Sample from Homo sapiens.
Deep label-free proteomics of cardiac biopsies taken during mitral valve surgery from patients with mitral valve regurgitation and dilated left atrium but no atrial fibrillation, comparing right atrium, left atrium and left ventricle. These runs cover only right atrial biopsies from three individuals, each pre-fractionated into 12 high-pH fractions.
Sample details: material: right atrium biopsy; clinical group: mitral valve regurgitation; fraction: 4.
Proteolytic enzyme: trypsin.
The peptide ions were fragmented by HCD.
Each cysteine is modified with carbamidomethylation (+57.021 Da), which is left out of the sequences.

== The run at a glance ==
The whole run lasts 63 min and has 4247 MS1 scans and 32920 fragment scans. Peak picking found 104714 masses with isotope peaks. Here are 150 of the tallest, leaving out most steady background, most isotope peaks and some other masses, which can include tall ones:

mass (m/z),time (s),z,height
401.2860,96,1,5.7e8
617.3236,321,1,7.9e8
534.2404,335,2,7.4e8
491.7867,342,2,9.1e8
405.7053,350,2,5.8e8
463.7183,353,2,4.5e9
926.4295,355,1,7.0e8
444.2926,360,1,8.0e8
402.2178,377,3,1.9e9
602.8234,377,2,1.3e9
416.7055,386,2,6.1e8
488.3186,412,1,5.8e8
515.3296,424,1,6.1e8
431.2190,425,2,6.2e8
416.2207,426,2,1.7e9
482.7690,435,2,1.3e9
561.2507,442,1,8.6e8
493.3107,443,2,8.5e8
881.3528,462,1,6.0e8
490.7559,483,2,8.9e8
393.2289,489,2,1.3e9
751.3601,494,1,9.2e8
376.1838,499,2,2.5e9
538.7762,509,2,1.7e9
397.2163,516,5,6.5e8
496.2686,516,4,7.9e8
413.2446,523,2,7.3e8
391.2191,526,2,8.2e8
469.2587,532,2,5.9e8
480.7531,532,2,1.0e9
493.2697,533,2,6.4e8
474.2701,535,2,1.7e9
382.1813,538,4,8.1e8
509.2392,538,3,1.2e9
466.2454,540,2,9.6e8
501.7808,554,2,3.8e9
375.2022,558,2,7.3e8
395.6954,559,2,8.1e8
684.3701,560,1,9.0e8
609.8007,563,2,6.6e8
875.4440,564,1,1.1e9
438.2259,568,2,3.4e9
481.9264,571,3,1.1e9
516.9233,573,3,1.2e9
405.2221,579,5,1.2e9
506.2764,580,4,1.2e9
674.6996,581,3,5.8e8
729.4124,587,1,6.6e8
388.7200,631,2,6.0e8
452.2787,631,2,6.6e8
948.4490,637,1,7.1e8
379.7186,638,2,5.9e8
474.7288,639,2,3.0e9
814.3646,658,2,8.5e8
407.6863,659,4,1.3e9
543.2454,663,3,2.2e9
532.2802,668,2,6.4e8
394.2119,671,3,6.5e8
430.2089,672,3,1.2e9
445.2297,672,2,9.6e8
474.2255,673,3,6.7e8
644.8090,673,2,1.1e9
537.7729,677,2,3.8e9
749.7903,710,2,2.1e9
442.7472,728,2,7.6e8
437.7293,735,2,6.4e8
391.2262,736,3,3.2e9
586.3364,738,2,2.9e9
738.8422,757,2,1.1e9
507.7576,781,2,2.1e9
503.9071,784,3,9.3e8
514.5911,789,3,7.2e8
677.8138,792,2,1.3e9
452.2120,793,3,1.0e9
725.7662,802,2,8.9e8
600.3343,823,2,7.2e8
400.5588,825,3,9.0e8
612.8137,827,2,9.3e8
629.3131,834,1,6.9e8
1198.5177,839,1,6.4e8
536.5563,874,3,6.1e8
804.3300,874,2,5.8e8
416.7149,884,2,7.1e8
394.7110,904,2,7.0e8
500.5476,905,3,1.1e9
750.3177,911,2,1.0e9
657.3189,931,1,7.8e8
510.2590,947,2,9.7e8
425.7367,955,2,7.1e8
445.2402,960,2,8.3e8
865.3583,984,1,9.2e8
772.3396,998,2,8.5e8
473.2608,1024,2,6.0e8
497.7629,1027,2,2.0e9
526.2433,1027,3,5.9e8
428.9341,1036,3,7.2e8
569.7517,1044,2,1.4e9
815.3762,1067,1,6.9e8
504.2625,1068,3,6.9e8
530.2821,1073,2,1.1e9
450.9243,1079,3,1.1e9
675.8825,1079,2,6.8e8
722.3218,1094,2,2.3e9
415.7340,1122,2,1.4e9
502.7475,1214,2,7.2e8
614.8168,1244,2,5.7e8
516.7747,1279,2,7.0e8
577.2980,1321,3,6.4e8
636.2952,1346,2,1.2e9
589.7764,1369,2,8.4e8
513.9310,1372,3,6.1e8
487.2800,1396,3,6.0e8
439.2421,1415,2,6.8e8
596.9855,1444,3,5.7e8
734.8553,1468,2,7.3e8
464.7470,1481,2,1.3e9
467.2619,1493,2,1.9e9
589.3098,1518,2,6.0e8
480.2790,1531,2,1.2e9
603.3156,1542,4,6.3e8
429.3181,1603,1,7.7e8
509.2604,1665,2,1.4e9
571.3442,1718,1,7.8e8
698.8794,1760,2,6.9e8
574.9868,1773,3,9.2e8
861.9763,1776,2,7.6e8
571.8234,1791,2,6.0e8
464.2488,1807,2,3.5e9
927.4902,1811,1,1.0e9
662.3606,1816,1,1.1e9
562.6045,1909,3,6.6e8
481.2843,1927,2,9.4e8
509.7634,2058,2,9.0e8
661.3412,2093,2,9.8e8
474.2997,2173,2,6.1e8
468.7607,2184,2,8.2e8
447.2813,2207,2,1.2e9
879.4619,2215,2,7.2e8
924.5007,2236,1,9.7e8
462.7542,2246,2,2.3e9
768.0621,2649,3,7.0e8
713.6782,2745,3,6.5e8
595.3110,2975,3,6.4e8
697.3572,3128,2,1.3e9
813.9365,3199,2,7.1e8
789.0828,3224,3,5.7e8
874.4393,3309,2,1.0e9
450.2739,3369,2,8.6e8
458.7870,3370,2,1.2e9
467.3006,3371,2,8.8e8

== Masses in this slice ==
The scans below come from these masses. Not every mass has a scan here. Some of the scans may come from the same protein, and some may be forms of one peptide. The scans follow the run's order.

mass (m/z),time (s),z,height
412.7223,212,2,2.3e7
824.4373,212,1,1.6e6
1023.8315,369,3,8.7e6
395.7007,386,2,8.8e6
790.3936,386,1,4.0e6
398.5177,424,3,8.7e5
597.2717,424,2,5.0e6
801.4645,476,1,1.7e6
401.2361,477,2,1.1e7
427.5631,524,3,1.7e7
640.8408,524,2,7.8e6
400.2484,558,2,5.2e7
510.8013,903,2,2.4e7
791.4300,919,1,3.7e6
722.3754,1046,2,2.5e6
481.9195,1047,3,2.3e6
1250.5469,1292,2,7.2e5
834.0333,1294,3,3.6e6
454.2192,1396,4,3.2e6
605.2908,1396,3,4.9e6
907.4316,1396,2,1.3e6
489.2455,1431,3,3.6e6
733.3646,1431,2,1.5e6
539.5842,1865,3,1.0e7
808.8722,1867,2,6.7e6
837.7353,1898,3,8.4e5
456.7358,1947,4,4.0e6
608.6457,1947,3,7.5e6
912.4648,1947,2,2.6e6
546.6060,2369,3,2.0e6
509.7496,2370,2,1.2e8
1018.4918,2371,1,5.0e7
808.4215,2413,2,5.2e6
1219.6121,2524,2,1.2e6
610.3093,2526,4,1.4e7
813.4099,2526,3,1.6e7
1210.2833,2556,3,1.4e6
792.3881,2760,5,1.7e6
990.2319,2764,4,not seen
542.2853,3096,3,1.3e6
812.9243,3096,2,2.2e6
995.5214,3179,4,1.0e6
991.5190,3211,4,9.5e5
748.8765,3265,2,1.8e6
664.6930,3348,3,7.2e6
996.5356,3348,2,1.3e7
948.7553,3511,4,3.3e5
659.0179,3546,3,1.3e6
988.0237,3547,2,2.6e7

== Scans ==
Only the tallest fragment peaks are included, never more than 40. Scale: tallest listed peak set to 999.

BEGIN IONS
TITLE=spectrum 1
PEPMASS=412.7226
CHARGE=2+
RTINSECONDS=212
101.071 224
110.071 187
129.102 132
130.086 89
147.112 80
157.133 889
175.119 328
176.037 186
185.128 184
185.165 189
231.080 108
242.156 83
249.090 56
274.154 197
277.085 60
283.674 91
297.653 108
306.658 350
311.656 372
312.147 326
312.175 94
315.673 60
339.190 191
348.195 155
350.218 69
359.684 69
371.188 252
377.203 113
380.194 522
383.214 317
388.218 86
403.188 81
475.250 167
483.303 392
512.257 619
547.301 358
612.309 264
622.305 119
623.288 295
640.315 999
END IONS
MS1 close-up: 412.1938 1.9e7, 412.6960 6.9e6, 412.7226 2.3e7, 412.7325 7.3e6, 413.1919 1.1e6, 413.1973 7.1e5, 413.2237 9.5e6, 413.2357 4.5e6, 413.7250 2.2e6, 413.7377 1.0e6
Assigned peaks: 175.12: y1 +R, 312.18: y2 +H, 383.21: y3 +A, 512.26: y4 +E, 640.32: y5 +Q, 377.20: y6 2+ +L, 185.13: b2 +AL, 622.31: y5-H2O, 623.29: y5-NH3, 311.66: y5-H2O 2+, 312.15: y5-NH3 2+, 157.13: a2, 101.07: Q immonium, 110.07: H immonium
Putative IDs:
- ALQEAHR	near certain
From: Collagen alpha-6(VI) chain (COL6A6, A6NMZ7) (or a close relative)
Likely interfering peptide: LVHSGPSK (2+), giving 147.11: y1, 350.22: b3, 388.22: y4, 475.25: y5, 612.31: y6

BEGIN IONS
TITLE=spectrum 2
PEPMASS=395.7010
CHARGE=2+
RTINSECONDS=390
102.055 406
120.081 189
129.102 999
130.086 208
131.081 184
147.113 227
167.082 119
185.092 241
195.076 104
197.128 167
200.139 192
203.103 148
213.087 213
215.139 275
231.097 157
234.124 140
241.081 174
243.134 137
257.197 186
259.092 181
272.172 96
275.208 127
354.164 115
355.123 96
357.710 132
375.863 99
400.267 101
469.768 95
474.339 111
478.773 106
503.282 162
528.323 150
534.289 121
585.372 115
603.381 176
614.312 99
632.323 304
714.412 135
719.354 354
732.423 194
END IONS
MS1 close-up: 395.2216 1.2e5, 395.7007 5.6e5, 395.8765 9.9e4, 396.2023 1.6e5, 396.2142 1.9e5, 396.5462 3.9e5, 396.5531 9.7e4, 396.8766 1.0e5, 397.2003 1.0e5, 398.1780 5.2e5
Assigned peaks: 147.11: y1 +K, 503.28: y4 +ENL, 632.32: y5 +E, 719.35: y6 +S, 129.10: y1-H2O, 130.09: y1-NH3, 614.31: y5-H2O, 131.08: a2, 102.06: E immonium
Putative IDs:
- ASEENLK	near certain
From: Collagen alpha-6(VI) chain (COL6A6, A6NMZ7) (or a close relative)

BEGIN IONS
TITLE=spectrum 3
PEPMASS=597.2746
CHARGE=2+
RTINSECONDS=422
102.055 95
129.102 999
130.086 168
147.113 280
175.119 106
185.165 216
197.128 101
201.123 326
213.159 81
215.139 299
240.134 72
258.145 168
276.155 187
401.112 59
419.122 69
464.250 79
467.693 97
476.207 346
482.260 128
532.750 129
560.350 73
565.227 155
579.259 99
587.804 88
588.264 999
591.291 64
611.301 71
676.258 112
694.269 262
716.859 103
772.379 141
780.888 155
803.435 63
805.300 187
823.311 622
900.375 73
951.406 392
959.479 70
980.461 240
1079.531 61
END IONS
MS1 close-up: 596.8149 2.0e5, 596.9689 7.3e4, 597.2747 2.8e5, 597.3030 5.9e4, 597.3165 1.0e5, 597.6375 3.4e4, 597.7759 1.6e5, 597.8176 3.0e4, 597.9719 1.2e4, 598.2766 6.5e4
Assigned peaks: 147.11: y1 +K, 276.16: y2 +E, 565.23: y4 +CE, 694.27: y5 +E, 823.31: y6 +E, 951.41: y7 +K, 476.21: y7 2+, 532.75: y8 2+ +L, 129.10: y1-H2O, 130.09: y1-NH3, 258.15: y2-H2O, 676.26: y5-H2O, 805.30: y6-H2O, 467.69: y7-NH3 2+, 482.26: b4-H2O, 611.30: b5-H2O, 900.38: b7-H2O, 102.06: a1, 215.14: a2, 588.26: precursor-H2O 2+, 401.11: internal EEC-H2O, 419.12: internal EEC
Putative IDs:
- ELKEECEEK	very likely
From: Rho-associated protein kinase 2 (ROCK2, O75116)

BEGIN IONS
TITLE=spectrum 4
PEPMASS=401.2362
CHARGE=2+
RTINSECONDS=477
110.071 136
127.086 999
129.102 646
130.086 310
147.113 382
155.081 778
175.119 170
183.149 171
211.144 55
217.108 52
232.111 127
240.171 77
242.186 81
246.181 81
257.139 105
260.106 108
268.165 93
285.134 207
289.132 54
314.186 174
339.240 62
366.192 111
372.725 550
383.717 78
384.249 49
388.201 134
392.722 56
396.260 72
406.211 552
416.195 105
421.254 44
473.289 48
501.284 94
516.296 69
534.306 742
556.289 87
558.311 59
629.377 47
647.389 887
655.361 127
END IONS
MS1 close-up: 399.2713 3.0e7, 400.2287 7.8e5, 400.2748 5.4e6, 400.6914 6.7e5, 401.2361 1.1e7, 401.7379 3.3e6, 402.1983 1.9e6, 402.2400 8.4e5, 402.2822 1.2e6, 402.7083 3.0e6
Assigned peaks: 147.11: y1 +K, 246.18: y2 +V, 406.21: y3 +C, 534.31: y4 +K, 647.39: y5 +L, 372.73: y6 2+ +P, 155.08: b2 +GP, 268.17: b3 +L, 396.26: b4 +K, 556.29: b5 +C, 655.36: b6 +V, 129.10: y1-H2O, 130.09: y1-NH3, 388.20: y3-H2O, 516.30: y4-H2O, 127.09: a2, 240.17: a3, 392.72: precursor-NH3 2+, 183.15: internal PL-CO, 211.14: internal PL, 232.11: internal CV-CO, 242.19: internal LK, 260.11: internal CV, 289.13: internal KC, 339.24: internal PLK, 501.28: internal LKCV
Putative IDs:
- GPLKCVK	near certain
From: cAMP-dependent protein kinase type I-alpha regulatory subunit (PRKAR1A, P10644) (or a close relative)

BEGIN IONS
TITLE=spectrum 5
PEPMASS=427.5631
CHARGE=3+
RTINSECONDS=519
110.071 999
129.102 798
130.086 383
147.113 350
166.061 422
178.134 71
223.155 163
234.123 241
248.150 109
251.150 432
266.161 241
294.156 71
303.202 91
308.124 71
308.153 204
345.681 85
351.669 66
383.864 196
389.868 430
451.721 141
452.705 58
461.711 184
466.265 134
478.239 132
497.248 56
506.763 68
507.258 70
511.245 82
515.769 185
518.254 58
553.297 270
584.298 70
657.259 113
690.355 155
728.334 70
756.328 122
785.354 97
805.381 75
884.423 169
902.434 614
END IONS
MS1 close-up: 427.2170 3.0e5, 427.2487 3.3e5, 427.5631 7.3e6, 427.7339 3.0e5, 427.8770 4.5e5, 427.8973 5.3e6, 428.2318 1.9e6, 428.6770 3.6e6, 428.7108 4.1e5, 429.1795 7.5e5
Assigned peaks: 147.11: y1 +K, 303.20: y3 +GV, 466.27: y4 +Y, 553.30: y5 +S, 690.36: y6 +H, 345.68: y6 2+, 805.38: y7 +D, 902.43: y8 +P, 451.72: y8 2+, 515.77: y9 2+ +K, 584.30: y10 2+ +H, 389.87: y10 3+, 251.15: b2 +IH, 518.25: b9 2+, 129.10: y1-H2O, 130.09: y1-NH3, 884.42: y8-H2O, 506.76: y9-H2O 2+, 507.26: y9-NH3 2+, 223.16: a2, 266.16: internal HK, 308.12: internal SYG, 478.24: internal HKPD, 657.26: internal PDHSYG, 110.07: H immonium
Putative IDs:
- IHKPDHSYGVK	near certain
From: Collagen alpha-6(VI) chain (COL6A6, A6NMZ7)

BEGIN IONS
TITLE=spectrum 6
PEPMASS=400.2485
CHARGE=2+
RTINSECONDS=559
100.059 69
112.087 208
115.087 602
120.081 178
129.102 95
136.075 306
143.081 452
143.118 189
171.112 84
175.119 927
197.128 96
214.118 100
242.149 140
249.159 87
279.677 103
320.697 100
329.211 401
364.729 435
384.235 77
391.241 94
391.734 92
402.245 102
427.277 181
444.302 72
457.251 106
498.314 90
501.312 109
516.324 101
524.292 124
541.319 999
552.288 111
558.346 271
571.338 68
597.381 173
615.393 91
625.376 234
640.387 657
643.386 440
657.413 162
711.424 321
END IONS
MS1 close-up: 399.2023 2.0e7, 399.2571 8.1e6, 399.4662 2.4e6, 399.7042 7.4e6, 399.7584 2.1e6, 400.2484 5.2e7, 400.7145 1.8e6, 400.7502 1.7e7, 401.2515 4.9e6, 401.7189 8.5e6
Assigned peaks: 175.12: y1 +R, 444.30: y3 +LR, 558.35: y4 +N, 279.68: y4 2+, 657.41: y5 +V, 329.21: y5 2+, 364.73: y6 2+ +A, 143.08: b2 +AA, 242.15: b3 +V, 625.38: b6 +NLR, 427.28: y3-NH3, 541.32: y4-NH3, 640.39: y5-NH3, 320.70: y5-NH3 2+, 711.42: y6-NH3, 115.09: a2, 597.38: a6, 391.24: precursor-H2O 2+, 391.73: precursor-NH3 2+, 143.12: internal AV-CO, 171.11: internal AV, 214.12: internal VN, 384.24: internal NLR, 112.09: R-NH3 immonium
Putative IDs:
- AAVNLRR	near certain
From: Collagen alpha-6(VI) chain (COL6A6, A6NMZ7)

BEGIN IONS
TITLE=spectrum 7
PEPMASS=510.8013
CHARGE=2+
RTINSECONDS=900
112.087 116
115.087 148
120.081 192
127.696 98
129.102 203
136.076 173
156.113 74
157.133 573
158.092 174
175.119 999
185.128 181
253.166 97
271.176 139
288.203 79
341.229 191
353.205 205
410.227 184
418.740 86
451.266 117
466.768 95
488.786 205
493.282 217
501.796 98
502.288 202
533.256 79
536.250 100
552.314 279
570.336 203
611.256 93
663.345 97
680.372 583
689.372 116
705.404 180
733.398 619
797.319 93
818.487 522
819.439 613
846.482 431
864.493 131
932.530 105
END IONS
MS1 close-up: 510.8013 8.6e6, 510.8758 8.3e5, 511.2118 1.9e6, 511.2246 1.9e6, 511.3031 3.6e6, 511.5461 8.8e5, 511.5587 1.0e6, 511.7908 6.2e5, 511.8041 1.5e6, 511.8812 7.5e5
Assigned peaks: 175.12: y1 +R, 288.20: y2 +I, 451.27: y3 +Y, 552.31: y4 +T, 680.37: y5 +Q, 418.74: y6 2+ +R, 185.13: b2 +AL, 341.23: b3 +R, 570.34: b5 +QT, 733.40: b6 +Y, 846.48: b7 +I, 158.09: y1-NH3, 271.18: y2-NH3, 663.35: y5-NH3, 819.44: y6-NH3, 410.23: y6-NH3 2+, 932.53: y7-NH3, 466.77: y7-NH3 2+, 157.13: a2, 705.40: a6, 818.49: a7, 501.80: precursor-H2O 2+, 502.29: precursor-NH3 2+, 112.09: R-NH3 immonium, 136.08: Y immonium
Putative IDs:
- ALRQTYIR	near certain
From: Myosin-binding protein H-like (MYBPHL, A2RUH7)

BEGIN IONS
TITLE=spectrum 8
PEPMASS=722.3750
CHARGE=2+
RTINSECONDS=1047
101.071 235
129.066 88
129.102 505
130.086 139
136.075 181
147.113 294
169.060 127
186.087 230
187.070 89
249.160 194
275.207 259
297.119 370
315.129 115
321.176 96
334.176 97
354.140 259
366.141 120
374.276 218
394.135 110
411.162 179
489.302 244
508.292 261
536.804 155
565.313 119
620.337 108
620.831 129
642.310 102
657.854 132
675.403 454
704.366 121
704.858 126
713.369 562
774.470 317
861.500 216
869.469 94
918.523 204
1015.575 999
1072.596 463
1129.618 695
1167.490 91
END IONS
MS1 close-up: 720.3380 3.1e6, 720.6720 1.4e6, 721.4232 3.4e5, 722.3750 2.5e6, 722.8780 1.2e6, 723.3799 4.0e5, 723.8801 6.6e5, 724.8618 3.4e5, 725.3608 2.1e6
Assigned peaks: 147.11: y1 +K, 275.21: y2 +K, 374.28: y3 +V, 489.30: y4 +D, 675.40: y6 +SV, 774.47: y7 +V, 861.50: y8 +S, 918.52: y9 +G, 1015.58: y10 +P, 508.29: y10 2+, 1072.60: y11 +G, 536.80: y11 2+, 1129.62: y12 +G, 565.31: y12 2+, 657.85: y14 2+ +GQ, 187.07: b2 +EG, 315.13: b3 +Q, 129.10: y1-H2O, 130.09: y1-NH3, 620.34: y13-H2O 2+, 620.83: y13-NH3 2+, 169.06: b2-H2O, 297.12: b3-H2O, 354.14: b4-H2O, 411.16: b5-H2O, 713.37: precursor-H2O 2+, 186.09: internal GQ, 101.07: Q immonium
Putative IDs:
- EGQGGPGSVSVDVKK	near certain
From: Synemin (SYNM, O15061)

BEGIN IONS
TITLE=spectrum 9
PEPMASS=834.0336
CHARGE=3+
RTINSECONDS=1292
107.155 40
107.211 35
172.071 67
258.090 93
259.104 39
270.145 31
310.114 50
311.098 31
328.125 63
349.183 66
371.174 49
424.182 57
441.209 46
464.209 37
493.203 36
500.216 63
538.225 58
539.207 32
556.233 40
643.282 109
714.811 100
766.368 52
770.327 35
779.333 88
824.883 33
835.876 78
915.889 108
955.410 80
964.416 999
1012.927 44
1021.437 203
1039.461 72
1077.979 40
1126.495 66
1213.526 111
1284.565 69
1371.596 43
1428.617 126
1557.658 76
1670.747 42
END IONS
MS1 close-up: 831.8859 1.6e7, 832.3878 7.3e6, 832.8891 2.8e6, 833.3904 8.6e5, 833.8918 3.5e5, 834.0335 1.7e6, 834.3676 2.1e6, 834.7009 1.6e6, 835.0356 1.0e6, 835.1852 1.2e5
Assigned peaks: 349.18: y3 +SSR, 464.21: y4 +D, 766.37: y7 +SSK, 1039.46: y10 +GSE, 1126.50: y11 +S, 1213.53: y12 +S, 1284.57: y13 +A, 1371.60: y14 +S, 1428.62: y15 +G, 714.81: y15 2+, 1557.66: y16 +E, 779.33: y16 2+, 1670.75: y17 +L, 835.88: y17 2+, 915.89: y18 2+ +C, 964.42: y19 2+ +P, 1021.44: y20 2+ +N, 1077.98: y21 2+ +L, 172.07: b2 +GN, 259.10: b3 +S, 770.33: y16-H2O 2+, 955.41: y19-H2O 2+, 1012.93: y20-NH3 2+, 328.13: b4-H2O, 441.21: b5-H2O, 556.23: b6-NH3, 258.09: internal PC, 371.17: internal PCL, 500.22: internal PCLE
Putative IDs:
- GNSSLNPCLEGSASSGSESSKDSSR	near certain
From: Methylenetetrahydrofolate reductase (NADPH) (MTHFR, P42898)

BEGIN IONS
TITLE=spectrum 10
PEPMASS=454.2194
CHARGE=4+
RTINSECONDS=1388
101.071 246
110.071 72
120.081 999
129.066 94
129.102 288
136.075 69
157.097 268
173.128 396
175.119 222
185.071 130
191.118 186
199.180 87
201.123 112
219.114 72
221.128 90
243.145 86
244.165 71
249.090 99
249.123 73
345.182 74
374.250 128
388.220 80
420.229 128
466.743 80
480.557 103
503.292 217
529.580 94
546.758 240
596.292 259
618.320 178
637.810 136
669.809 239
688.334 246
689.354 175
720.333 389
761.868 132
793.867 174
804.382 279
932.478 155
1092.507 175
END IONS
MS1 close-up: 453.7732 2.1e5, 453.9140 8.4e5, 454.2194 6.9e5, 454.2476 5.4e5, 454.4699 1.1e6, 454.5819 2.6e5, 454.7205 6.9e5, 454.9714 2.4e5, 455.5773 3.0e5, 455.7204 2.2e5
Assigned peaks: 175.12: y1 +R, 374.25: y3 +AK, 503.29: y4 +E, 618.32: y5 +D, 689.35: y6 +A, 345.18: y6 2+, 804.38: y7 +D, 932.48: y8 +K, 466.74: y8 2+, 1092.51: y9 +C, 546.76: y9 2+, 596.29: y10 2+ +V, 669.81: y11 2+ +M[Oxidation], 720.33: y12 2+ +T, 480.56: y12 3+, 793.87: y13 2+ +F, 529.58: y13 3+, 157.10: b2 +VG, 243.15: y4-H2O 2+, 637.81: y11-CH4SO 2+, 688.33: y12-CH4SO 2+, 761.87: y13-CH4SO 2+, 129.10: a2, 101.07: internal GA-CO, 129.07: internal GA, 191.12: internal AF-CO, 219.11: internal AF, 221.13: internal FT-CO, 249.09: internal TM[Oxidation], 249.12: internal FT, 120.08: F immonium
Putative IDs:
- VGAFTM[Oxidation]VCKDADEAKR	near certain
From: Aspartate aminotransferase, mitochondrial (GOT2, P00505)

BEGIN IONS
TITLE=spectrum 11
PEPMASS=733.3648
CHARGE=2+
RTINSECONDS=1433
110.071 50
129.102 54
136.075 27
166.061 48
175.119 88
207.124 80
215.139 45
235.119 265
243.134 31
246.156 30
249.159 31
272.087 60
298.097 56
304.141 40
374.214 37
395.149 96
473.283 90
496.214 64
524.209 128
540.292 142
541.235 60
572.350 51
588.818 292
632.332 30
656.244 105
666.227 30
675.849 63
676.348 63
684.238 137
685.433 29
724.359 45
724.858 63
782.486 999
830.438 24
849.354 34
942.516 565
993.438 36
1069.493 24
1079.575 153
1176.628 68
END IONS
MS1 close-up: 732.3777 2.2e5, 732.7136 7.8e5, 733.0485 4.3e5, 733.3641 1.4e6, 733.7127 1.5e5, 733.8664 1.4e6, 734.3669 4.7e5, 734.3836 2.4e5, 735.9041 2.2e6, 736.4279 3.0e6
Assigned peaks: 175.12: y1 +R, 246.16: y2 +A, 374.21: y3 +Q, 473.28: y4 +V, 572.35: y5 +V, 685.43: y6 +L, 782.49: y7 +P, 942.52: y8 +C, 1079.58: y9 +H, 540.29: y9 2+, 1176.63: y10 +P, 588.82: y10 2+, 632.33: y11 2+ +S, 675.85: y12 2+ +S, 524.21: b5, 684.24: b6 +C, 993.44: b9 +PLV, 272.09: b3-H2O, 666.23: b6-H2O, 496.21: a5, 656.24: a6, 724.36: precursor-H2O 2+, 207.12: internal PH-CO, 235.12: internal PH, 298.10: internal HC, 395.15: internal PHC, 110.07: H immonium, 676.35: y12 2+ iso1, 724.86: precursor-H2O 2+ iso1
Putative IDs:
- DSSPHCPLVVQAR	near certain
From: ADAMTS-like protein 4 (ADAMTSL4, Q6UY14)

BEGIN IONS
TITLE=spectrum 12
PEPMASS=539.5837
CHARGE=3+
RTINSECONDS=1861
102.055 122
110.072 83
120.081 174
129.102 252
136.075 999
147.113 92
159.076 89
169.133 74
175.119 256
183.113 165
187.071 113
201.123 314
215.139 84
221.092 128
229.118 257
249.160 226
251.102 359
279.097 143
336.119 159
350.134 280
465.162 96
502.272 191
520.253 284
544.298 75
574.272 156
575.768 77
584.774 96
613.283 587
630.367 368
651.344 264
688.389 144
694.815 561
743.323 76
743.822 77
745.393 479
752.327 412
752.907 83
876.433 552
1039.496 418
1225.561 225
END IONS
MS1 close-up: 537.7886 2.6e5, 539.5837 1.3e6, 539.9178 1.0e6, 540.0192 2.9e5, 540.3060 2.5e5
Assigned peaks: 175.12: y1 +R, 502.27: y4 +NNV, 630.37: y5 +K, 745.39: y6 +D, 876.43: y7 +M, 1039.50: y8 +Y, 520.25: y8 2+, 584.77: y9 2+ +E, 1225.56: y10 +G, 613.28: y10 2+, 694.82: y11 2+ +Y, 752.33: y12 2+ +D, 229.12: b2 +ID, 575.77: y9-H2O 2+, 743.32: y12-H2O 2+, 743.82: y12-NH3 2+, 201.12: a2, 159.08: internal GE-CO, 187.07: internal GE, 221.09: internal YG, 251.10: internal DY-CO, 279.10: internal DY, 336.12: internal DYG, 350.13: internal YGE, 465.16: internal DYGE, 102.06: E immonium, 136.08: Y immonium
Putative IDs:
- IDYGEYMDKNNVR	near certain
From: Single-stranded DNA-binding protein, mitochondrial (SSBP1, Q04837)

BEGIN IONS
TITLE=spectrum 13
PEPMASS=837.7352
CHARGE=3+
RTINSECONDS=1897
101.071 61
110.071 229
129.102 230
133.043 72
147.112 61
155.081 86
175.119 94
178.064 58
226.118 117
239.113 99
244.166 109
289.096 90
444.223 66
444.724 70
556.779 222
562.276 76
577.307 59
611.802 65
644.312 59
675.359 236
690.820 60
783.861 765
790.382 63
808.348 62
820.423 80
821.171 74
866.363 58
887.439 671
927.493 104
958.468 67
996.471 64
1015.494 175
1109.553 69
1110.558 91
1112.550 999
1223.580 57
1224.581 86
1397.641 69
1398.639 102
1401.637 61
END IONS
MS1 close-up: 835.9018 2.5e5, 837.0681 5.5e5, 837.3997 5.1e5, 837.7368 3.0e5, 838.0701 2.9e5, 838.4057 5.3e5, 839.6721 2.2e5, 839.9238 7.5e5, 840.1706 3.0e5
Assigned peaks: 175.12: y1 +R, 562.28: y5, 675.36: y6 +I, 790.38: y7 +D, 887.44: y8 +P, 444.22: y8 2+, 958.47: y9 +A, 1015.49: y10 +G, 1112.55: y11 +P, 556.78: y11 2+, 239.11: b2 +HT, 996.47: b9, 1109.55: b10 +L, 1397.64: b12 +CQ, 1223.58: y12-NH3, 611.80: y12-H2O 2+, 577.31: b5-H2O, 690.82: b12-NH3 2+, 155.08: internal PG, 226.12: internal QP, 289.10: internal CQ, 101.07: Q immonium, 110.07: H immonium, 133.04: C(cam) immonium, 444.72: y8 2+ iso1, 1110.56: b10 iso1, 1224.58: y12-NH3 iso1, 1398.64: b12 iso1
Putative IDs:
- HTEKVQDGTLCQPGAPDICVAGR at M+2	very likely
From: ADAMTS-like protein 4 (ADAMTSL4, Q6UY14)

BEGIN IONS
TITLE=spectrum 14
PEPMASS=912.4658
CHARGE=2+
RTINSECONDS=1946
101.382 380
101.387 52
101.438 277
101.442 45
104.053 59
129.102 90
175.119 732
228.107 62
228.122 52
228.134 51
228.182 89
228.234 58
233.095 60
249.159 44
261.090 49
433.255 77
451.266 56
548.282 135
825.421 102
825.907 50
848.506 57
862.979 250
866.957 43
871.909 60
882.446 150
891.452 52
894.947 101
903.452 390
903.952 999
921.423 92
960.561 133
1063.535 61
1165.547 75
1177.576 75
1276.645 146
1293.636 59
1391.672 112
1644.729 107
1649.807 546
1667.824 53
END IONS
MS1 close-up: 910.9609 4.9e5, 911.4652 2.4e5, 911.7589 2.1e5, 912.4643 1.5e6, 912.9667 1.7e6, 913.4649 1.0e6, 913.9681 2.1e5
Assigned peaks: 175.12: y1 +R, 1063.54: y8, 1177.58: y9 +N, 1276.65: y10 +V, 1391.67: y11 +D, 433.26: b3 +YLR, 548.28: b4 +D, 921.42: b7 +VNC, 1165.55: b9 +PF, 1293.64: b10 +K, 1649.81: b13 +IQD, 249.16: a2, 903.45: precursor-H2O 2+, 903.95: precursor-NH3 2+
Putative IDs:
- YLRDVNCPFKIQDR	near certain
From: RNA transcription, translation and transport factor protein (RTRAF, Q9Y224)

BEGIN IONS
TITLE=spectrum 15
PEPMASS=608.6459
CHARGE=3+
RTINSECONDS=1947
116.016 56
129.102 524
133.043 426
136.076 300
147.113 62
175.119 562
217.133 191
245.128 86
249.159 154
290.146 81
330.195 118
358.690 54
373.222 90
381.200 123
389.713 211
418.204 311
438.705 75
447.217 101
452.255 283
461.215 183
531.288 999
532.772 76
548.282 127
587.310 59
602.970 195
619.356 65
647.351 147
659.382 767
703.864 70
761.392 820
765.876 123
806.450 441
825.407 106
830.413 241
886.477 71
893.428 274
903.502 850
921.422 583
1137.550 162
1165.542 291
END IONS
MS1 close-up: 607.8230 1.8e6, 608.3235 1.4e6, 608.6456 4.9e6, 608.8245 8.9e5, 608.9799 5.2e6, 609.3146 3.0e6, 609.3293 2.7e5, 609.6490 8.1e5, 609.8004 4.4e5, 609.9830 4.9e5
Same neutral mass as scan 14, at another charge and at about the same time. Shared peaks include scan 14's b4, b7, b9 and y1.
Assigned peaks: 175.12: y1 +R, 290.15: y2 +D, 418.20: y3 +Q, 531.29: y4 +I, 659.38: y5 +K, 330.20: y5 2+, 806.45: y6 +F, 903.50: y7 +P, 452.26: y7 2+, 217.13: b3 2+ +YLR, 548.28: b4 +D, 647.35: b5 +V, 761.39: b6 +N, 381.20: b6 2+, 921.42: b7 +C, 461.22: b7 2+, 1165.54: b9 +PF, 703.86: b11 2+ +KI, 825.41: b13 2+ +QD, 886.48: y7-NH3, 765.88: y12-NH3 2+, 249.16: a2, 619.36: a5, 893.43: a7, 1137.55: a9, 602.97: precursor-NH3 3+, 245.13: internal PF, 373.22: internal PFK, 133.04: C(cam) immonium, 136.08: Y immonium
Putative IDs:
- YLRDVNCPFKIQDR	near certain
From: RNA transcription, translation and transport factor protein (RTRAF, Q9Y224)

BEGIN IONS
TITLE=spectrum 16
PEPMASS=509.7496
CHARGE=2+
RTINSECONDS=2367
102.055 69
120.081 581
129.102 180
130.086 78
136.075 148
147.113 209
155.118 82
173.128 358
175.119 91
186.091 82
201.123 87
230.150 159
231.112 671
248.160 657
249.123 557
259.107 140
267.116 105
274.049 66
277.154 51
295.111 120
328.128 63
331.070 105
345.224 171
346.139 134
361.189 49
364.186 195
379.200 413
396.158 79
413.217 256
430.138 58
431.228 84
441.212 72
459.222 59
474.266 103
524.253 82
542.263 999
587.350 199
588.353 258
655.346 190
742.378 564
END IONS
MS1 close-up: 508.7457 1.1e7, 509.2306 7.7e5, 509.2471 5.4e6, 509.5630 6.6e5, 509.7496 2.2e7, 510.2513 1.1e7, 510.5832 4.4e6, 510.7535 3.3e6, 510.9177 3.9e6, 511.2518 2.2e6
Assigned peaks: 147.11: y1 +K, 248.16: y2 +T, 379.20: y3 +M, 542.26: y4 +Y, 655.35: y5 +I, 742.38: y6 +S, 129.10: y1-H2O, 130.09: y1-NH3, 230.15: y2-H2O, 361.19: y3-H2O, 524.25: y4-H2O, 259.11: b2-H2O, 346.14: b3-H2O, 459.22: b4-H2O, 102.06: a1, 249.12: a2, 173.13: internal SI-CO, 201.12: internal SI, 267.12: internal YM-CO, 277.15: internal IY, 295.11: internal YM, 364.19: internal SIY, 396.16: internal YMT, 120.08: F immonium, 136.08: Y immonium
Putative IDs:
- EFSIYMTK	near certain
From: Aspartate aminotransferase, mitochondrial (GOT2, P00505)

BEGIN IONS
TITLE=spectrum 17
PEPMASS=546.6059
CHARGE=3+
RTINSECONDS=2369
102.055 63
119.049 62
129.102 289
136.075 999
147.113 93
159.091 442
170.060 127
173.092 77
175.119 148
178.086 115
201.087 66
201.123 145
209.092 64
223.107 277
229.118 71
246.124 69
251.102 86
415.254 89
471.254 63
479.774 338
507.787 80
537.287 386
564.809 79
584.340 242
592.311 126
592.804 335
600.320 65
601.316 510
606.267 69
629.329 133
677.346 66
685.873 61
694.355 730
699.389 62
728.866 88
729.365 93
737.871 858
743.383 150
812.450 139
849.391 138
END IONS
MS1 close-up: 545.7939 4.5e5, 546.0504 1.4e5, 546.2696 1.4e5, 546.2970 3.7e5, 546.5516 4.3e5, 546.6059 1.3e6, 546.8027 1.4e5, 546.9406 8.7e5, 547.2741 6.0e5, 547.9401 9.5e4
Assigned peaks: 175.12: y1 +R, 415.25: y7 2+, 479.77: y8 2+ +E, 537.29: y9 2+ +D, 601.32: y10 2+ +Q, 694.36: y11 2+ +W, 737.87: y12 2+ +S, 251.10: b2 +YS, 600.32: y5-NH3, 699.39: y6-NH3, 592.31: y10-H2O 2+, 592.80: y10-NH3 2+, 728.87: y12-H2O 2+, 729.37: y12-NH3 2+, 223.11: a2, 102.06: E immonium, 136.08: Y immonium, 159.09: W immonium
Putative IDs:
- YSWQDEIVQGTRR	near certain
From: Synemin (SYNM, O15061)

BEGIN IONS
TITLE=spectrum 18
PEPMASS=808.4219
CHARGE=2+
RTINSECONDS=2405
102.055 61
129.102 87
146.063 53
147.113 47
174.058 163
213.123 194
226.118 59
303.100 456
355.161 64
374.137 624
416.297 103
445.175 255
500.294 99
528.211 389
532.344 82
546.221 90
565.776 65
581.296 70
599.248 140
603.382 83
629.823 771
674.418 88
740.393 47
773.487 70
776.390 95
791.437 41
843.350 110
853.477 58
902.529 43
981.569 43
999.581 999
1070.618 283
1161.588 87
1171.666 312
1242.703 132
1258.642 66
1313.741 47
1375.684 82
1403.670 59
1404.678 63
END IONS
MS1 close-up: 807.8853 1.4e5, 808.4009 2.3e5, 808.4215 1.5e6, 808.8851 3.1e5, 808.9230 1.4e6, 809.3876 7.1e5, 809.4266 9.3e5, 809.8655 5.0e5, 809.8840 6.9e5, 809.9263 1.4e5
Assigned peaks: 147.11: y1 +K, 532.34: y5, 603.38: y6 +A, 674.42: y7 +A, 773.49: y8 +V, 902.53: y9 +E, 999.58: y10 +P, 500.29: y10 2+, 1070.62: y11 +A, 1171.67: y12 +T, 1242.70: y13 +A, 1313.74: y14 +A, 174.06: b1 +[Acetyl]-M, 303.10: b2 +E, 374.14: b3 +A, 445.18: b4 +A, 546.22: b5 +T, 843.35: b8 +APE, 129.10: y1-H2O, 981.57: y10-H2O, 528.21: b5-H2O, 599.25: b6-H2O, 146.06: a1, 102.06: E immonium
Putative IDs:
- [Acetyl]-MEAATAPEVAAGSKLK	near certain
From: Myosin-binding protein H-like (MYBPHL, A2RUH7)

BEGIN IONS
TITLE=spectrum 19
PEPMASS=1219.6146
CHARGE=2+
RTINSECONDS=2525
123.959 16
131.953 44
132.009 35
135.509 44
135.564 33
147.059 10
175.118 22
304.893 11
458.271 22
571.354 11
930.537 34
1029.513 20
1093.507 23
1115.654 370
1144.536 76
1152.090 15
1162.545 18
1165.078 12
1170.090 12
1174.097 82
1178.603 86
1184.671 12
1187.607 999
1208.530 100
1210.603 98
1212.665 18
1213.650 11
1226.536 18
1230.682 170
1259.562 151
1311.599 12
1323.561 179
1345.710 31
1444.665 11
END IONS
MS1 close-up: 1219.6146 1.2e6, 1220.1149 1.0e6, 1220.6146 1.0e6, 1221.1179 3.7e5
Assigned peaks: 175.12: y1 +R, 458.27: y4 +PSV, 571.35: y5 +L, 930.54: y8 +PYV, 1115.65: y10 +GK, 1230.68: y11 +N[Deamidated], 1345.71: y12 +D, 1093.51: b10, 1208.53: b11 +D, 1323.56: b12 +N[Deamidated], 1212.67: y11-H2O, 1213.65: y11-NH3, 1029.51: b10-CH4SO, 1144.54: b11-CH4SO, 1259.56: b12-CH4SO, 1187.61: precursor-CH4SO 2+, 1210.60: precursor-H2O 2+
Putative IDs:
- M[Oxidation]NLGVGAYRDDN[Deamidated]GKPYVLPSVR	very likely
From: Aspartate aminotransferase, mitochondrial (GOT2, P00505)

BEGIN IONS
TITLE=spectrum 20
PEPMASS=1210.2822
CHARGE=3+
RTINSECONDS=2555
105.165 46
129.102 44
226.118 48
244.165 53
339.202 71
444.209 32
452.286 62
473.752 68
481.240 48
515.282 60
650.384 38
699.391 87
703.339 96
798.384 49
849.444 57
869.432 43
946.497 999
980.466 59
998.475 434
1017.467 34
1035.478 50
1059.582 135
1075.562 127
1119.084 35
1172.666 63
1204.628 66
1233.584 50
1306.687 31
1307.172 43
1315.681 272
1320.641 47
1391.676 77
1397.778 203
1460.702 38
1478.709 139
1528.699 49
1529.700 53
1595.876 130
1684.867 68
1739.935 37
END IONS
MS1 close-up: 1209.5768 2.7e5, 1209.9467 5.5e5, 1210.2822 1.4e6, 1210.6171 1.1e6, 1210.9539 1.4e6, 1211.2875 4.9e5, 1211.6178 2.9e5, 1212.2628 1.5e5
Assigned peaks: 244.17: y2 +PK, 849.44: y7, 946.50: y8 +P, 473.75: y8 2+, 1059.58: y9 +L, 1172.67: y10 +L, 1397.78: y12 +PQ, 699.39: y12 2+, 1595.88: y14 +PT, 1739.94: y16 +GS, 1075.56: y21 2+, 1119.08: y22 2+ +S, 1315.68: y26 2+, 515.28: b5, 869.43: b9, 998.48: b10 +E, 1320.64: b13 +PPQ, 1391.68: b14 +A, 1478.71: b15 +S, 129.10: y1-H2O, 1307.17: y26-NH3 2+, 339.20: b3-H2O, 980.47: b10-H2O, 1460.70: b15-H2O, 226.12: internal PQ, 452.29: internal PQLL, 481.24: internal PPQAS, 650.38: internal PTPQLL, 703.34: internal PPIEEH
Putative IDs:
- VKEASPADAEPPQASPGQGAGSPTPQLLPPIEEHPK at M+1	very likely
From: Myosin-binding protein H-like (MYBPHL, A2RUH7)

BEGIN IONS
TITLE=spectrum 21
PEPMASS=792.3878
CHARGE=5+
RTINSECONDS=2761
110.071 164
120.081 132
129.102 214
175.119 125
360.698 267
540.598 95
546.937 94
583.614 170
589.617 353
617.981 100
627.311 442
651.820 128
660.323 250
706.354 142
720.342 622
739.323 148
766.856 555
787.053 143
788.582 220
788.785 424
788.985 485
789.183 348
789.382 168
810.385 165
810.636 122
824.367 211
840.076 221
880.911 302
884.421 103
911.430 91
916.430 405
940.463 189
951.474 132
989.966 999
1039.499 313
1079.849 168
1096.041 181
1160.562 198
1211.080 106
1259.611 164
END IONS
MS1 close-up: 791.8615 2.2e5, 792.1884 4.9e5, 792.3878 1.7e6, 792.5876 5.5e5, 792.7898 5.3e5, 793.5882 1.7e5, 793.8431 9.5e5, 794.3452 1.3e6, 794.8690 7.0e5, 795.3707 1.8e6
Assigned peaks: 175.12: y1 +R, 766.86: y12 2+, 824.37: y13 2+ +D, 880.91: y14 2+ +L, 916.43: y15 2+ +A, 989.97: y16 2+ +F, 1039.50: y17 2+ +V, 1096.04: y18 2+ +L, 1160.56: y19 2+ +E, 1211.08: y20 2+ +T, 1259.61: y21 2+ +P, 840.08: y21 3+, 1079.85: y27 3+, 360.70: b7 2+, 651.82: b12 2+, 589.62: b16 3+, 940.46: b17 2+ +L, 627.31: b17 3+, 788.58: precursor-H2O 5+, 788.79: precursor-NH3 5+, 110.07: H immonium, 120.08: F immonium, 788.99: precursor-NH3 5+ iso1, 789.18: precursor-NH3 5+ iso2, 789.38: precursor-NH3 5+ iso3
Putative IDs:
- SPGRHGKPECPVHPTELVFALDHSRDVTEQEFER at M+1	very likely
From: Collagen alpha-6(VI) chain (COL6A6, A6NMZ7)

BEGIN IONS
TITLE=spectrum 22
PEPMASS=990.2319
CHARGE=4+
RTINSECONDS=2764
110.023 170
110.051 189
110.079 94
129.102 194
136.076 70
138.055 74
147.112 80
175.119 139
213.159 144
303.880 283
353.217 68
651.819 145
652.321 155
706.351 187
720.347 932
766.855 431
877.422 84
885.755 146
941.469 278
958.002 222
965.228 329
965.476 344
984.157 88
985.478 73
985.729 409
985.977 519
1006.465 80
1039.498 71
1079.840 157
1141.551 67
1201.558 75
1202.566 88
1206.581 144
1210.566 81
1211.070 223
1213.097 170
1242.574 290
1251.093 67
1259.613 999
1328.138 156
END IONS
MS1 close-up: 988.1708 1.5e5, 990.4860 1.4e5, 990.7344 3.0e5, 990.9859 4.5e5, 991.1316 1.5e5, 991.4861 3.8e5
Assigned peaks: 175.12: y1 +R, 766.86: y12 2+, 1039.50: y17 2+, 1211.07: y20 2+ +TEL, 1259.61: y21 2+ +P, 1328.14: y22 2+ +H, 885.76: y22 3+, 1079.84: y27 3+, 1141.55: y29 3+ +GK, 651.82: b12 2+, 720.35: b13 2+ +H, 1213.10: b22 2+, 1202.57: y20-NH3 2+, 1251.09: y21-NH3 2+, 985.48: precursor-H2O 4+, 985.73: precursor-NH3 4+, 213.16: internal LV, 652.32: b12 2+ iso1, 985.98: precursor-NH3 4+ iso1
Putative IDs:
- SPGRHGKPECPVHPTELVFALDHSRDVTEQEFER at M+1	toss-up
From: Collagen alpha-6(VI) chain (COL6A6, A6NMZ7), if the peptide is right

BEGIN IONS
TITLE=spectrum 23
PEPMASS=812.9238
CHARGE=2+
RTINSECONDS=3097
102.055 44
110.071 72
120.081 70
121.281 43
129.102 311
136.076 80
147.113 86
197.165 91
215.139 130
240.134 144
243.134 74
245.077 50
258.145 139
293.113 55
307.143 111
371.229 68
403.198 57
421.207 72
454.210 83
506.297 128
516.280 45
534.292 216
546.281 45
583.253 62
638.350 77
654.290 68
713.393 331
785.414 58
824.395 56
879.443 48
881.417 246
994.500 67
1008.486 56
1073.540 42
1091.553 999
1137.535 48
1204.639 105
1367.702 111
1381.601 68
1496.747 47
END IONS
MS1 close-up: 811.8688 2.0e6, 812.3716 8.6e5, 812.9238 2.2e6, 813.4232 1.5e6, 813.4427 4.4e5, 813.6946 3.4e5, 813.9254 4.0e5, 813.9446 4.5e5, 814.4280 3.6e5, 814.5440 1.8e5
Assigned peaks: 147.11: y1 +K, 307.14: y2 +C, 454.21: y3 +F, 583.25: y4 +E, 654.29: y5 +A, 824.40: y7 +GL, 881.42: y8 +G, 994.50: y9 +I, 1091.55: y10 +P, 546.28: y10 2+, 1204.64: y11 +L, 1367.70: y12 +Y, 1496.75: y13 +E, 258.15: b2 +KE, 421.21: b3 +Y, 534.29: b4 +L, 129.10: y1-H2O, 1073.54: y10-H2O, 240.13: b2-H2O, 403.20: b3-H2O, 516.28: b4-H2O, 506.30: a4, 293.11: internal EY, 102.06: E immonium, 120.08: F immonium, 136.08: Y immonium
Putative IDs:
- KEYLPIGGLAEFCK	near certain
From: Aspartate aminotransferase, mitochondrial (GOT2, P00505)

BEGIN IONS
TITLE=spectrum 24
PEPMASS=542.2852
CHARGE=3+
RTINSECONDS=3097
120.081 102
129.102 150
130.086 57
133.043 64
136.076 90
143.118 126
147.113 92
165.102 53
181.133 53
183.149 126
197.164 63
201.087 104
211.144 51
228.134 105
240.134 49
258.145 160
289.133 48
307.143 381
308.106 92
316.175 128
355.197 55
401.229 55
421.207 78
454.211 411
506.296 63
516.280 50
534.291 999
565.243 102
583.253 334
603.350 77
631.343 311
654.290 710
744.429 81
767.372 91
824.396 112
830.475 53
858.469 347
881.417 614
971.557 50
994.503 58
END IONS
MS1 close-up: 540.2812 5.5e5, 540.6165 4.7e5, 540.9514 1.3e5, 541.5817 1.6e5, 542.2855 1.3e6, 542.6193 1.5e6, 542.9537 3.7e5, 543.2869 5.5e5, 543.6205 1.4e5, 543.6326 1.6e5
The same neutral mass as scan 23, in a different charge state and at about the same time. Shared peaks include scan 23's y1, y2, y3, y4, y5, y7, y8 and y9.
Assigned peaks: 147.11: y1 +K, 307.14: y2 +C, 454.21: y3 +F, 583.25: y4 +E, 654.29: y5 +A, 767.37: y6 +L, 824.40: y7 +G, 881.42: y8 +G, 994.50: y9 +I, 258.15: b2 +KE, 421.21: b3 +Y, 534.29: b4 +L, 631.34: b5 +P, 316.18: b5 2+, 744.43: b6 +I, 401.23: b7 2+ +G, 858.47: b8 +G, 971.56: b9 +L, 129.10: y1-H2O, 130.09: y1-NH3, 289.13: y2-H2O, 565.24: y4-H2O, 240.13: b2-H2O, 516.28: b4-H2O, 506.30: a4, 603.35: a5, 830.48: a8, 183.15: internal LP-CO, 201.09: internal AE, 211.14: internal LP, 228.13: internal IGG, 308.11: internal FC, 120.08: F immonium, 133.04: C(cam) immonium, 136.08: Y immonium
Putative IDs:
- KEYLPIGGLAEFCK	near certain
From: Aspartate aminotransferase, mitochondrial (GOT2, P00505)

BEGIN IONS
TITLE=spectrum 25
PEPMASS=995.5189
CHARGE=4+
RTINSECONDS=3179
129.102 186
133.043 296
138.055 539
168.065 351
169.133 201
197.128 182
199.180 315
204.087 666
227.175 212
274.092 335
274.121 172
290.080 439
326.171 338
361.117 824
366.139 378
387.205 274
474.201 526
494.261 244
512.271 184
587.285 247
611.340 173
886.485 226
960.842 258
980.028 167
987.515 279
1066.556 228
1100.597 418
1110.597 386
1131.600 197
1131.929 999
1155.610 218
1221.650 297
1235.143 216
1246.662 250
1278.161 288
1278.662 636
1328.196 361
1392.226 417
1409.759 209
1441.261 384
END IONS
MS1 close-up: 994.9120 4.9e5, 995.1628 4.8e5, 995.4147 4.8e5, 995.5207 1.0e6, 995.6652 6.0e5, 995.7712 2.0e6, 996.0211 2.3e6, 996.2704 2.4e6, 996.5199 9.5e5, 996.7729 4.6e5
Assigned peaks: 886.49: y8, 1155.61: y21 2+, 1278.16: y24 2+ +SGT, 1441.26: y27 2+ +VQV, 1131.60: y32 3+, 227.18: b2 +IL, 387.21: b3 +C, 587.29: b5 +EA, 129.10: y1-H2O, 199.18: a2, 133.04: C(cam) immonium, 1278.66: y24 2+ iso1
Putative IDs:
- ILCEAPVESVVQVSGTVISRPAGQENPKM[Oxidation]PTGEIEIK	toss-up
From: Aspartate--tRNA ligase, mitochondrial (DARS2, Q6PI48), if the peptide is right

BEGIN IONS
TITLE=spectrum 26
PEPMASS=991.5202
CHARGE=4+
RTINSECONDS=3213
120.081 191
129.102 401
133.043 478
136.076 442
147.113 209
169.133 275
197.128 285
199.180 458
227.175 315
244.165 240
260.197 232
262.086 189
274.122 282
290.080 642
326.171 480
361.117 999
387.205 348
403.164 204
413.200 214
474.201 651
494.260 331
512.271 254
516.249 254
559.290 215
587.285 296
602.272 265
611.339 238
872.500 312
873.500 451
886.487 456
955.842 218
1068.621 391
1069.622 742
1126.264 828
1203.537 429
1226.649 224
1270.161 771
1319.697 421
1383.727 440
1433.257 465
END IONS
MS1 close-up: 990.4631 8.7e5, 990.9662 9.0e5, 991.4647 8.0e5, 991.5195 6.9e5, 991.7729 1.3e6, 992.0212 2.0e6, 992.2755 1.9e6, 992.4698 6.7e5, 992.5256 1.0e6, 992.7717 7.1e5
Assigned peaks: 147.11: y1 +K, 260.20: y2 +I, 886.49: y8, 1226.65: y23 2+, 1270.16: y24 2+ +S, 1319.70: y25 2+ +V, 1383.73: y26 2+ +Q, 1433.26: y27 2+ +V, 955.84: y27 3+, 1126.26: y32 3+, 227.18: b2 +IL, 387.21: b3 +C, 516.25: b4 +E, 587.29: b5 +A, 129.10: y1-H2O, 199.18: a2, 559.29: a5, 326.17: internal PVE, 361.12: internal CEA, 403.16: internal LCE, 413.20: internal PVES, 474.20: internal LCEA, 512.27: internal PVESV, 611.34: internal PVESVV, 133.04: C(cam) immonium
Putative IDs:
- ILCEAPVESVVQVSGTVISRPAGQENPKMPTGEIEIK	very likely
From: Aspartate--tRNA ligase, mitochondrial (DARS2, Q6PI48)

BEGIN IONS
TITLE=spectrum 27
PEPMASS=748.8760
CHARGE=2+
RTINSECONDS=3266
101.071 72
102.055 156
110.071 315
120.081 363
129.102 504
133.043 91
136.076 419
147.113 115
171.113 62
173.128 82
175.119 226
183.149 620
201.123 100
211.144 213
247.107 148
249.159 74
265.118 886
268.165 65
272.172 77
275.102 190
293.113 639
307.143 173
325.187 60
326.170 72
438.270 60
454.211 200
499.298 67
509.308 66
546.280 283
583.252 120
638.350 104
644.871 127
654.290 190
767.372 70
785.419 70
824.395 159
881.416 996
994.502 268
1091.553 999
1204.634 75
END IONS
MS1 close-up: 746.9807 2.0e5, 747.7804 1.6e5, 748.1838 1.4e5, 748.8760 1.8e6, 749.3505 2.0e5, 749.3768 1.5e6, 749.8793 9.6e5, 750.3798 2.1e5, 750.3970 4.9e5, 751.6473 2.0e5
Relative to scan 23, this peptide measures about 128.10 Da lighter. Recurring here: scan 23's y4, y5, y7, y8, y9, y10, y10 2+ and y11. Moved by the same mass: scan 23's b3 to 293.11 (b2 here).
Assigned peaks: 147.11: y1 +K, 307.14: y2 +C, 454.21: y3 +F, 583.25: y4 +E, 654.29: y5 +A, 767.37: y6 +L, 824.40: y7 +G, 881.42: y8 +G, 994.50: y9 +I, 1091.55: y10 +P, 546.28: y10 2+, 1204.63: y11 +L, 293.11: b2 +EY, 129.10: y1-H2O, 275.10: b2-H2O, 102.06: a1, 265.12: a2, 171.11: internal IG, 183.15: internal LP-CO, 211.14: internal LP, 268.17: internal PIG, 325.19: internal PIGG, 438.27: internal PIGGL, 509.31: internal PIGGLA, 120.08: F immonium, 133.04: C(cam) immonium, 136.08: Y immonium
Putative IDs:
- EYLPIGGLAEFCK	near certain
From: Aspartate aminotransferase, mitochondrial (GOT2, P00505)

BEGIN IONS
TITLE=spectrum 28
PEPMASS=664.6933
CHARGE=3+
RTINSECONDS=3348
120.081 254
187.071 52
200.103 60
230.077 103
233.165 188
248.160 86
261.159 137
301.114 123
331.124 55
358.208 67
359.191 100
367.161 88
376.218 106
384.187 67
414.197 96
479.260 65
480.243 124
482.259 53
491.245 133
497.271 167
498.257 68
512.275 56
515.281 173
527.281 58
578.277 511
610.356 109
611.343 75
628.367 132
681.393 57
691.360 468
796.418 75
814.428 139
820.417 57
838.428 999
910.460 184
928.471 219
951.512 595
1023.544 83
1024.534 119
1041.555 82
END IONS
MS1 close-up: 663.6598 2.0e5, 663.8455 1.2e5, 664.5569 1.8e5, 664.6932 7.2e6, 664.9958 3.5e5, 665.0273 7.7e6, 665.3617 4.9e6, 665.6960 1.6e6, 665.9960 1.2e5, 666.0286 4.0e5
Assigned peaks: 248.16: y2 +TK, 376.22: y3 +Q, 491.25: y4 +D, 578.28: y5 +S, 691.36: y6 +L, 838.43: y7 +F, 951.51: y8 +I, 200.10: b2 +QA, 515.28: b5 +TTI, 628.37: b6 +I, 814.43: b8 +AD, 928.47: b9 +N, 1041.56: b10 +I, 358.21: y3-H2O, 359.19: y3-NH3, 820.42: y7-H2O, 384.19: b4-H2O, 497.27: b5-H2O, 498.26: b5-NH3, 610.36: b6-H2O, 611.34: b6-NH3, 681.39: b7-H2O, 796.42: b8-H2O, 910.46: b9-H2O, 1023.54: b10-H2O, 1024.53: b10-NH3, 187.07: internal AD, 230.08: internal DN, 233.17: internal IF-CO, 261.16: internal IF, 301.11: internal ADN, 331.12: internal SDQ, 414.20: internal IADN, 120.08: F immonium
Putative IDs:
- QATTIIADNIIFLSDQTK	near certain
From: Single-stranded DNA-binding protein, mitochondrial (SSBP1, Q04837)

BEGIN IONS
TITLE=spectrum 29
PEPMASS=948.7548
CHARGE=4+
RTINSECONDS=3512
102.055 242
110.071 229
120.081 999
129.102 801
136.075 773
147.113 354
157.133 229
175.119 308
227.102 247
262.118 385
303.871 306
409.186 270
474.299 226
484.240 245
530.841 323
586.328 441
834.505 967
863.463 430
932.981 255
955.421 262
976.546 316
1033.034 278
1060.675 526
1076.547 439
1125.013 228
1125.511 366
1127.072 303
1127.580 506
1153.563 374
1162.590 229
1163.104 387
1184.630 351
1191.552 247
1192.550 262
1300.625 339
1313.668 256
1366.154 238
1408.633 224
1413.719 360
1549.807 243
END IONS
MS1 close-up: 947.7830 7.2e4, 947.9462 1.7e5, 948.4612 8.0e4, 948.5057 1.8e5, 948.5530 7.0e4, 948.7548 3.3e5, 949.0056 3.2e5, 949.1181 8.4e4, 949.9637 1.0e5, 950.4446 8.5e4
Assigned peaks: 147.11: y1 +K, 863.46: y8, 976.55: y9 +L, 1549.81: y14, 932.98: y17 2+ +DSI, 1033.03: y19 2+ +SL, 1076.55: y20 2+ +S, 1127.07: y21 2+ +T, 1162.59: y22 2+ +A, 1366.15: y25 2+ +YDE, 834.51: b8, 474.30: b9 2+ +I, 1060.68: b10 +L, 530.84: b10 2+, 129.10: y1-H2O, 1163.10: b22-H2O 2+, 157.13: a2, 102.06: E immonium, 136.08: Y immonium, 1127.58: y21 2+ iso1
Putative IDs:
- AILKDPPVILYDEATSSLDSITEETILGAM[Oxidation]KDVVK at M+1	very likely
From: Iron-sulfur clusters transporter ABCB7, mitochondrial (ABCB7, O75027)

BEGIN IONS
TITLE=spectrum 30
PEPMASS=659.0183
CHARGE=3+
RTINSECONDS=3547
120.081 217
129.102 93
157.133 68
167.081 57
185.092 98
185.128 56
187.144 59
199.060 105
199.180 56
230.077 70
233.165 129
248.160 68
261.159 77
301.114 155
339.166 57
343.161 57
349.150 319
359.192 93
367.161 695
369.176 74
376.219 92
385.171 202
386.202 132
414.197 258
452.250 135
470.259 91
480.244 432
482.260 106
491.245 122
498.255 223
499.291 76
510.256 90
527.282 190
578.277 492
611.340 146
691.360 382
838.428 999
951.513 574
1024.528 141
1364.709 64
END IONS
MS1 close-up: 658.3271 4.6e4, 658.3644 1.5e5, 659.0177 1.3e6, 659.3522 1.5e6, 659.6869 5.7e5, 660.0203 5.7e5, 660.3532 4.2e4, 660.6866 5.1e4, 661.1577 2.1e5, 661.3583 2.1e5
Relative to scan 28, the neutral mass is about 17.03 Da lighter. Shared peaks include that scan's y2, y3, y4, y5, y6, y7 and y8. Shifted by that mass: scan 28's b5 to 498.26, b6 to 611.34, b10 to 1024.53.
Assigned peaks: 248.16: y2 +TK, 376.22: y3 +Q, 491.25: y4 +D, 578.28: y5 +S, 691.36: y6 +L, 838.43: y7 +F, 951.51: y8 +I, 1364.71: y12, 385.17: b4, 498.26: b5 +I, 611.34: b6 +I, 1024.53: b10, 129.10: y1-H2O, 359.19: y3-NH3, 367.16: b4-H2O, 480.24: b5-H2O, 470.26: a5, 157.13: internal IA-CO, 185.13: internal IA, 230.08: internal DN, 233.17: internal IF-CO, 261.16: internal IF, 301.11: internal ADN, 343.16: internal DNI, 414.20: internal IADN, 120.08: F immonium
Putative IDs:
- [Gln->pyro-Glu]-QATTIIADNIIFLSDQTK	near certain
From: Single-stranded DNA-binding protein, mitochondrial (SSBP1, Q04837)

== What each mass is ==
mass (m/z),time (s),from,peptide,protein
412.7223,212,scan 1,ALQEAHR,COL6A6 (or a close relative)
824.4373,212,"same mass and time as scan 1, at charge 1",ALQEAHR,COL6A6 (or a close relative)
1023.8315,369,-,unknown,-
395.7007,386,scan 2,ASEENLK,COL6A6 (or a close relative)
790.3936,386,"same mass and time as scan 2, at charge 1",ASEENLK,COL6A6 (or a close relative)
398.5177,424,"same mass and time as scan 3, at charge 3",ELKEECEEK,ROCK2
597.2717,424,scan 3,ELKEECEEK,ROCK2
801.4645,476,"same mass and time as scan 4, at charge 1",GPLKCVK,PRKAR1A (or a close relative)
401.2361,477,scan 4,GPLKCVK,PRKAR1A (or a close relative)
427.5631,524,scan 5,IHKPDHSYGVK,COL6A6
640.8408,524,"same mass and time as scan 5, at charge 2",IHKPDHSYGVK,COL6A6
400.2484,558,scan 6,AAVNLRR,COL6A6
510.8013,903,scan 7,ALRQTYIR,MYBPHL
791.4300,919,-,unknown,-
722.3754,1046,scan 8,EGQGGPGSVSVDVKK,SYNM
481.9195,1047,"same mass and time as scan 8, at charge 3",EGQGGPGSVSVDVKK,SYNM
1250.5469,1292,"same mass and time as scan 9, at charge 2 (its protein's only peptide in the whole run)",GNSSLNPCLEGSASSGSESSKDSSR,MTHFR (rests on one peptide)
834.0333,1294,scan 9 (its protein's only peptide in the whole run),GNSSLNPCLEGSASSGSESSKDSSR,MTHFR (rests on one peptide)
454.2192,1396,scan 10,VGAFTM[Oxidation]VCKDADEAKR,GOT2
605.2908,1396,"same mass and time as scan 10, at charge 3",VGAFTM[Oxidation]VCKDADEAKR,GOT2
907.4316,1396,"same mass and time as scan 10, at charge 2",VGAFTM[Oxidation]VCKDADEAKR,GOT2
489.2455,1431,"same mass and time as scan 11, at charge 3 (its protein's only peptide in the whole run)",DSSPHCPLVVQAR,ADAMTSL4 (rests on one peptide)
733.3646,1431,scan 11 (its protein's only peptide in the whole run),DSSPHCPLVVQAR,ADAMTSL4 (rests on one peptide)
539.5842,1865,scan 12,IDYGEYMDKNNVR,SSBP1
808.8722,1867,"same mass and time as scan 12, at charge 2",IDYGEYMDKNNVR,SSBP1
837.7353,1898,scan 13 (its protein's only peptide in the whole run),HTEKVQDGTLCQPGAPDICVAGR at M+2,ADAMTSL4 (rests on one peptide)
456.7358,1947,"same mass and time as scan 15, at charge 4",YLRDVNCPFKIQDR,RTRAF
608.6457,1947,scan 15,YLRDVNCPFKIQDR,RTRAF
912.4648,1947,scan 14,YLRDVNCPFKIQDR,RTRAF
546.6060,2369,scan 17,YSWQDEIVQGTRR,SYNM
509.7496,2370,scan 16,EFSIYMTK,GOT2
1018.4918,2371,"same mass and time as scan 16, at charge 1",EFSIYMTK,GOT2
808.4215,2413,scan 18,[Acetyl]-MEAATAPEVAAGSKLK,MYBPHL
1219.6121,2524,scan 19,M[Oxidation]NLGVGAYRDDN[Deamidated]GKPYVLPSVR,GOT2
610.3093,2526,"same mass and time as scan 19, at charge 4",M[Oxidation]NLGVGAYRDDN[Deamidated]GKPYVLPSVR,GOT2
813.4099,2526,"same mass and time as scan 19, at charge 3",M[Oxidation]NLGVGAYRDDN[Deamidated]GKPYVLPSVR,GOT2
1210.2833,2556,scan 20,VKEASPADAEPPQASPGQGAGSPTPQLLPPIEEHPK at M+1,MYBPHL
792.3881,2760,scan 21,SPGRHGKPECPVHPTELVFALDHSRDVTEQEFER at M+1,COL6A6
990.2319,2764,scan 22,SPGRHGKPECPVHPTELVFALDHSRDVTEQEFER at M+1 (uncertain),"COL6A6, if the peptide is right"
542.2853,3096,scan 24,KEYLPIGGLAEFCK,GOT2
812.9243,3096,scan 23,KEYLPIGGLAEFCK,GOT2
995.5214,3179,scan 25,ILCEAPVESVVQVSGTVISRPAGQENPKM[Oxidation]PTGEIEIK (uncertain),"DARS2, if the peptide is right"
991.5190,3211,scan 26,ILCEAPVESVVQVSGTVISRPAGQENPKMPTGEIEIK,DARS2
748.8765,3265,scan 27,EYLPIGGLAEFCK,GOT2
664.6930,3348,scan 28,QATTIIADNIIFLSDQTK,SSBP1
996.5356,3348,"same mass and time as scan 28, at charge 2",QATTIIADNIIFLSDQTK,SSBP1
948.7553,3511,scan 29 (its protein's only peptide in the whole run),AILKDPPVILYDEATSSLDSITEETILGAM[Oxidation]KDVVK at M+1,ABCB7 (rests on one peptide)
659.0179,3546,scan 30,[Gln->pyro-Glu]-QATTIIADNIIFLSDQTK,SSBP1
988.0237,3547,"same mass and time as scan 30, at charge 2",[Gln->pyro-Glu]-QATTIIADNIIFLSDQTK,SSBP1

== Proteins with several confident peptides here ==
- Scans 1, 2, 5, 6 and 21: 5 peptides of Collagen alpha-6(VI) chain (COL6A6, A6NMZ7). These scans cover residues 110-116, 169-175, 351-357, 1742-1775 and 2147-2157 of its 2263 residues. 2 of the peptides could also come from a close relative. Scan 22 may belong here too.
- Scans 7, 18 and 20: 3 peptides of Myosin-binding protein H-like (MYBPHL, A2RUH7). These scans cover residues 1-52 and 58-65 of its 354 residues.
- Scans 8 and 17: 2 peptides of Synemin (SYNM, O15061). These scans cover residues 863-875 and 974-988 of its 1565 residues.
- Scans 10, 16, 19, 23, 24 and 27: 5 peptides of Aspartate aminotransferase, mitochondrial (GOT2, P00505). These scans cover residues 60-81, 94-107, 288-303 and 397-404 of its 430 residues.
- Scans 11 and 13: 2 peptides of ADAMTS-like protein 4 (ADAMTSL4, Q6UY14). These scans cover residues 433-455 and 1035-1047 of its 1074 residues.
- Scans 12, 28 and 30: 2 peptides of Single-stranded DNA-binding protein, mitochondrial (SSBP1, Q04837). These scans cover residues 114-126 and 128-145 of its 148 residues.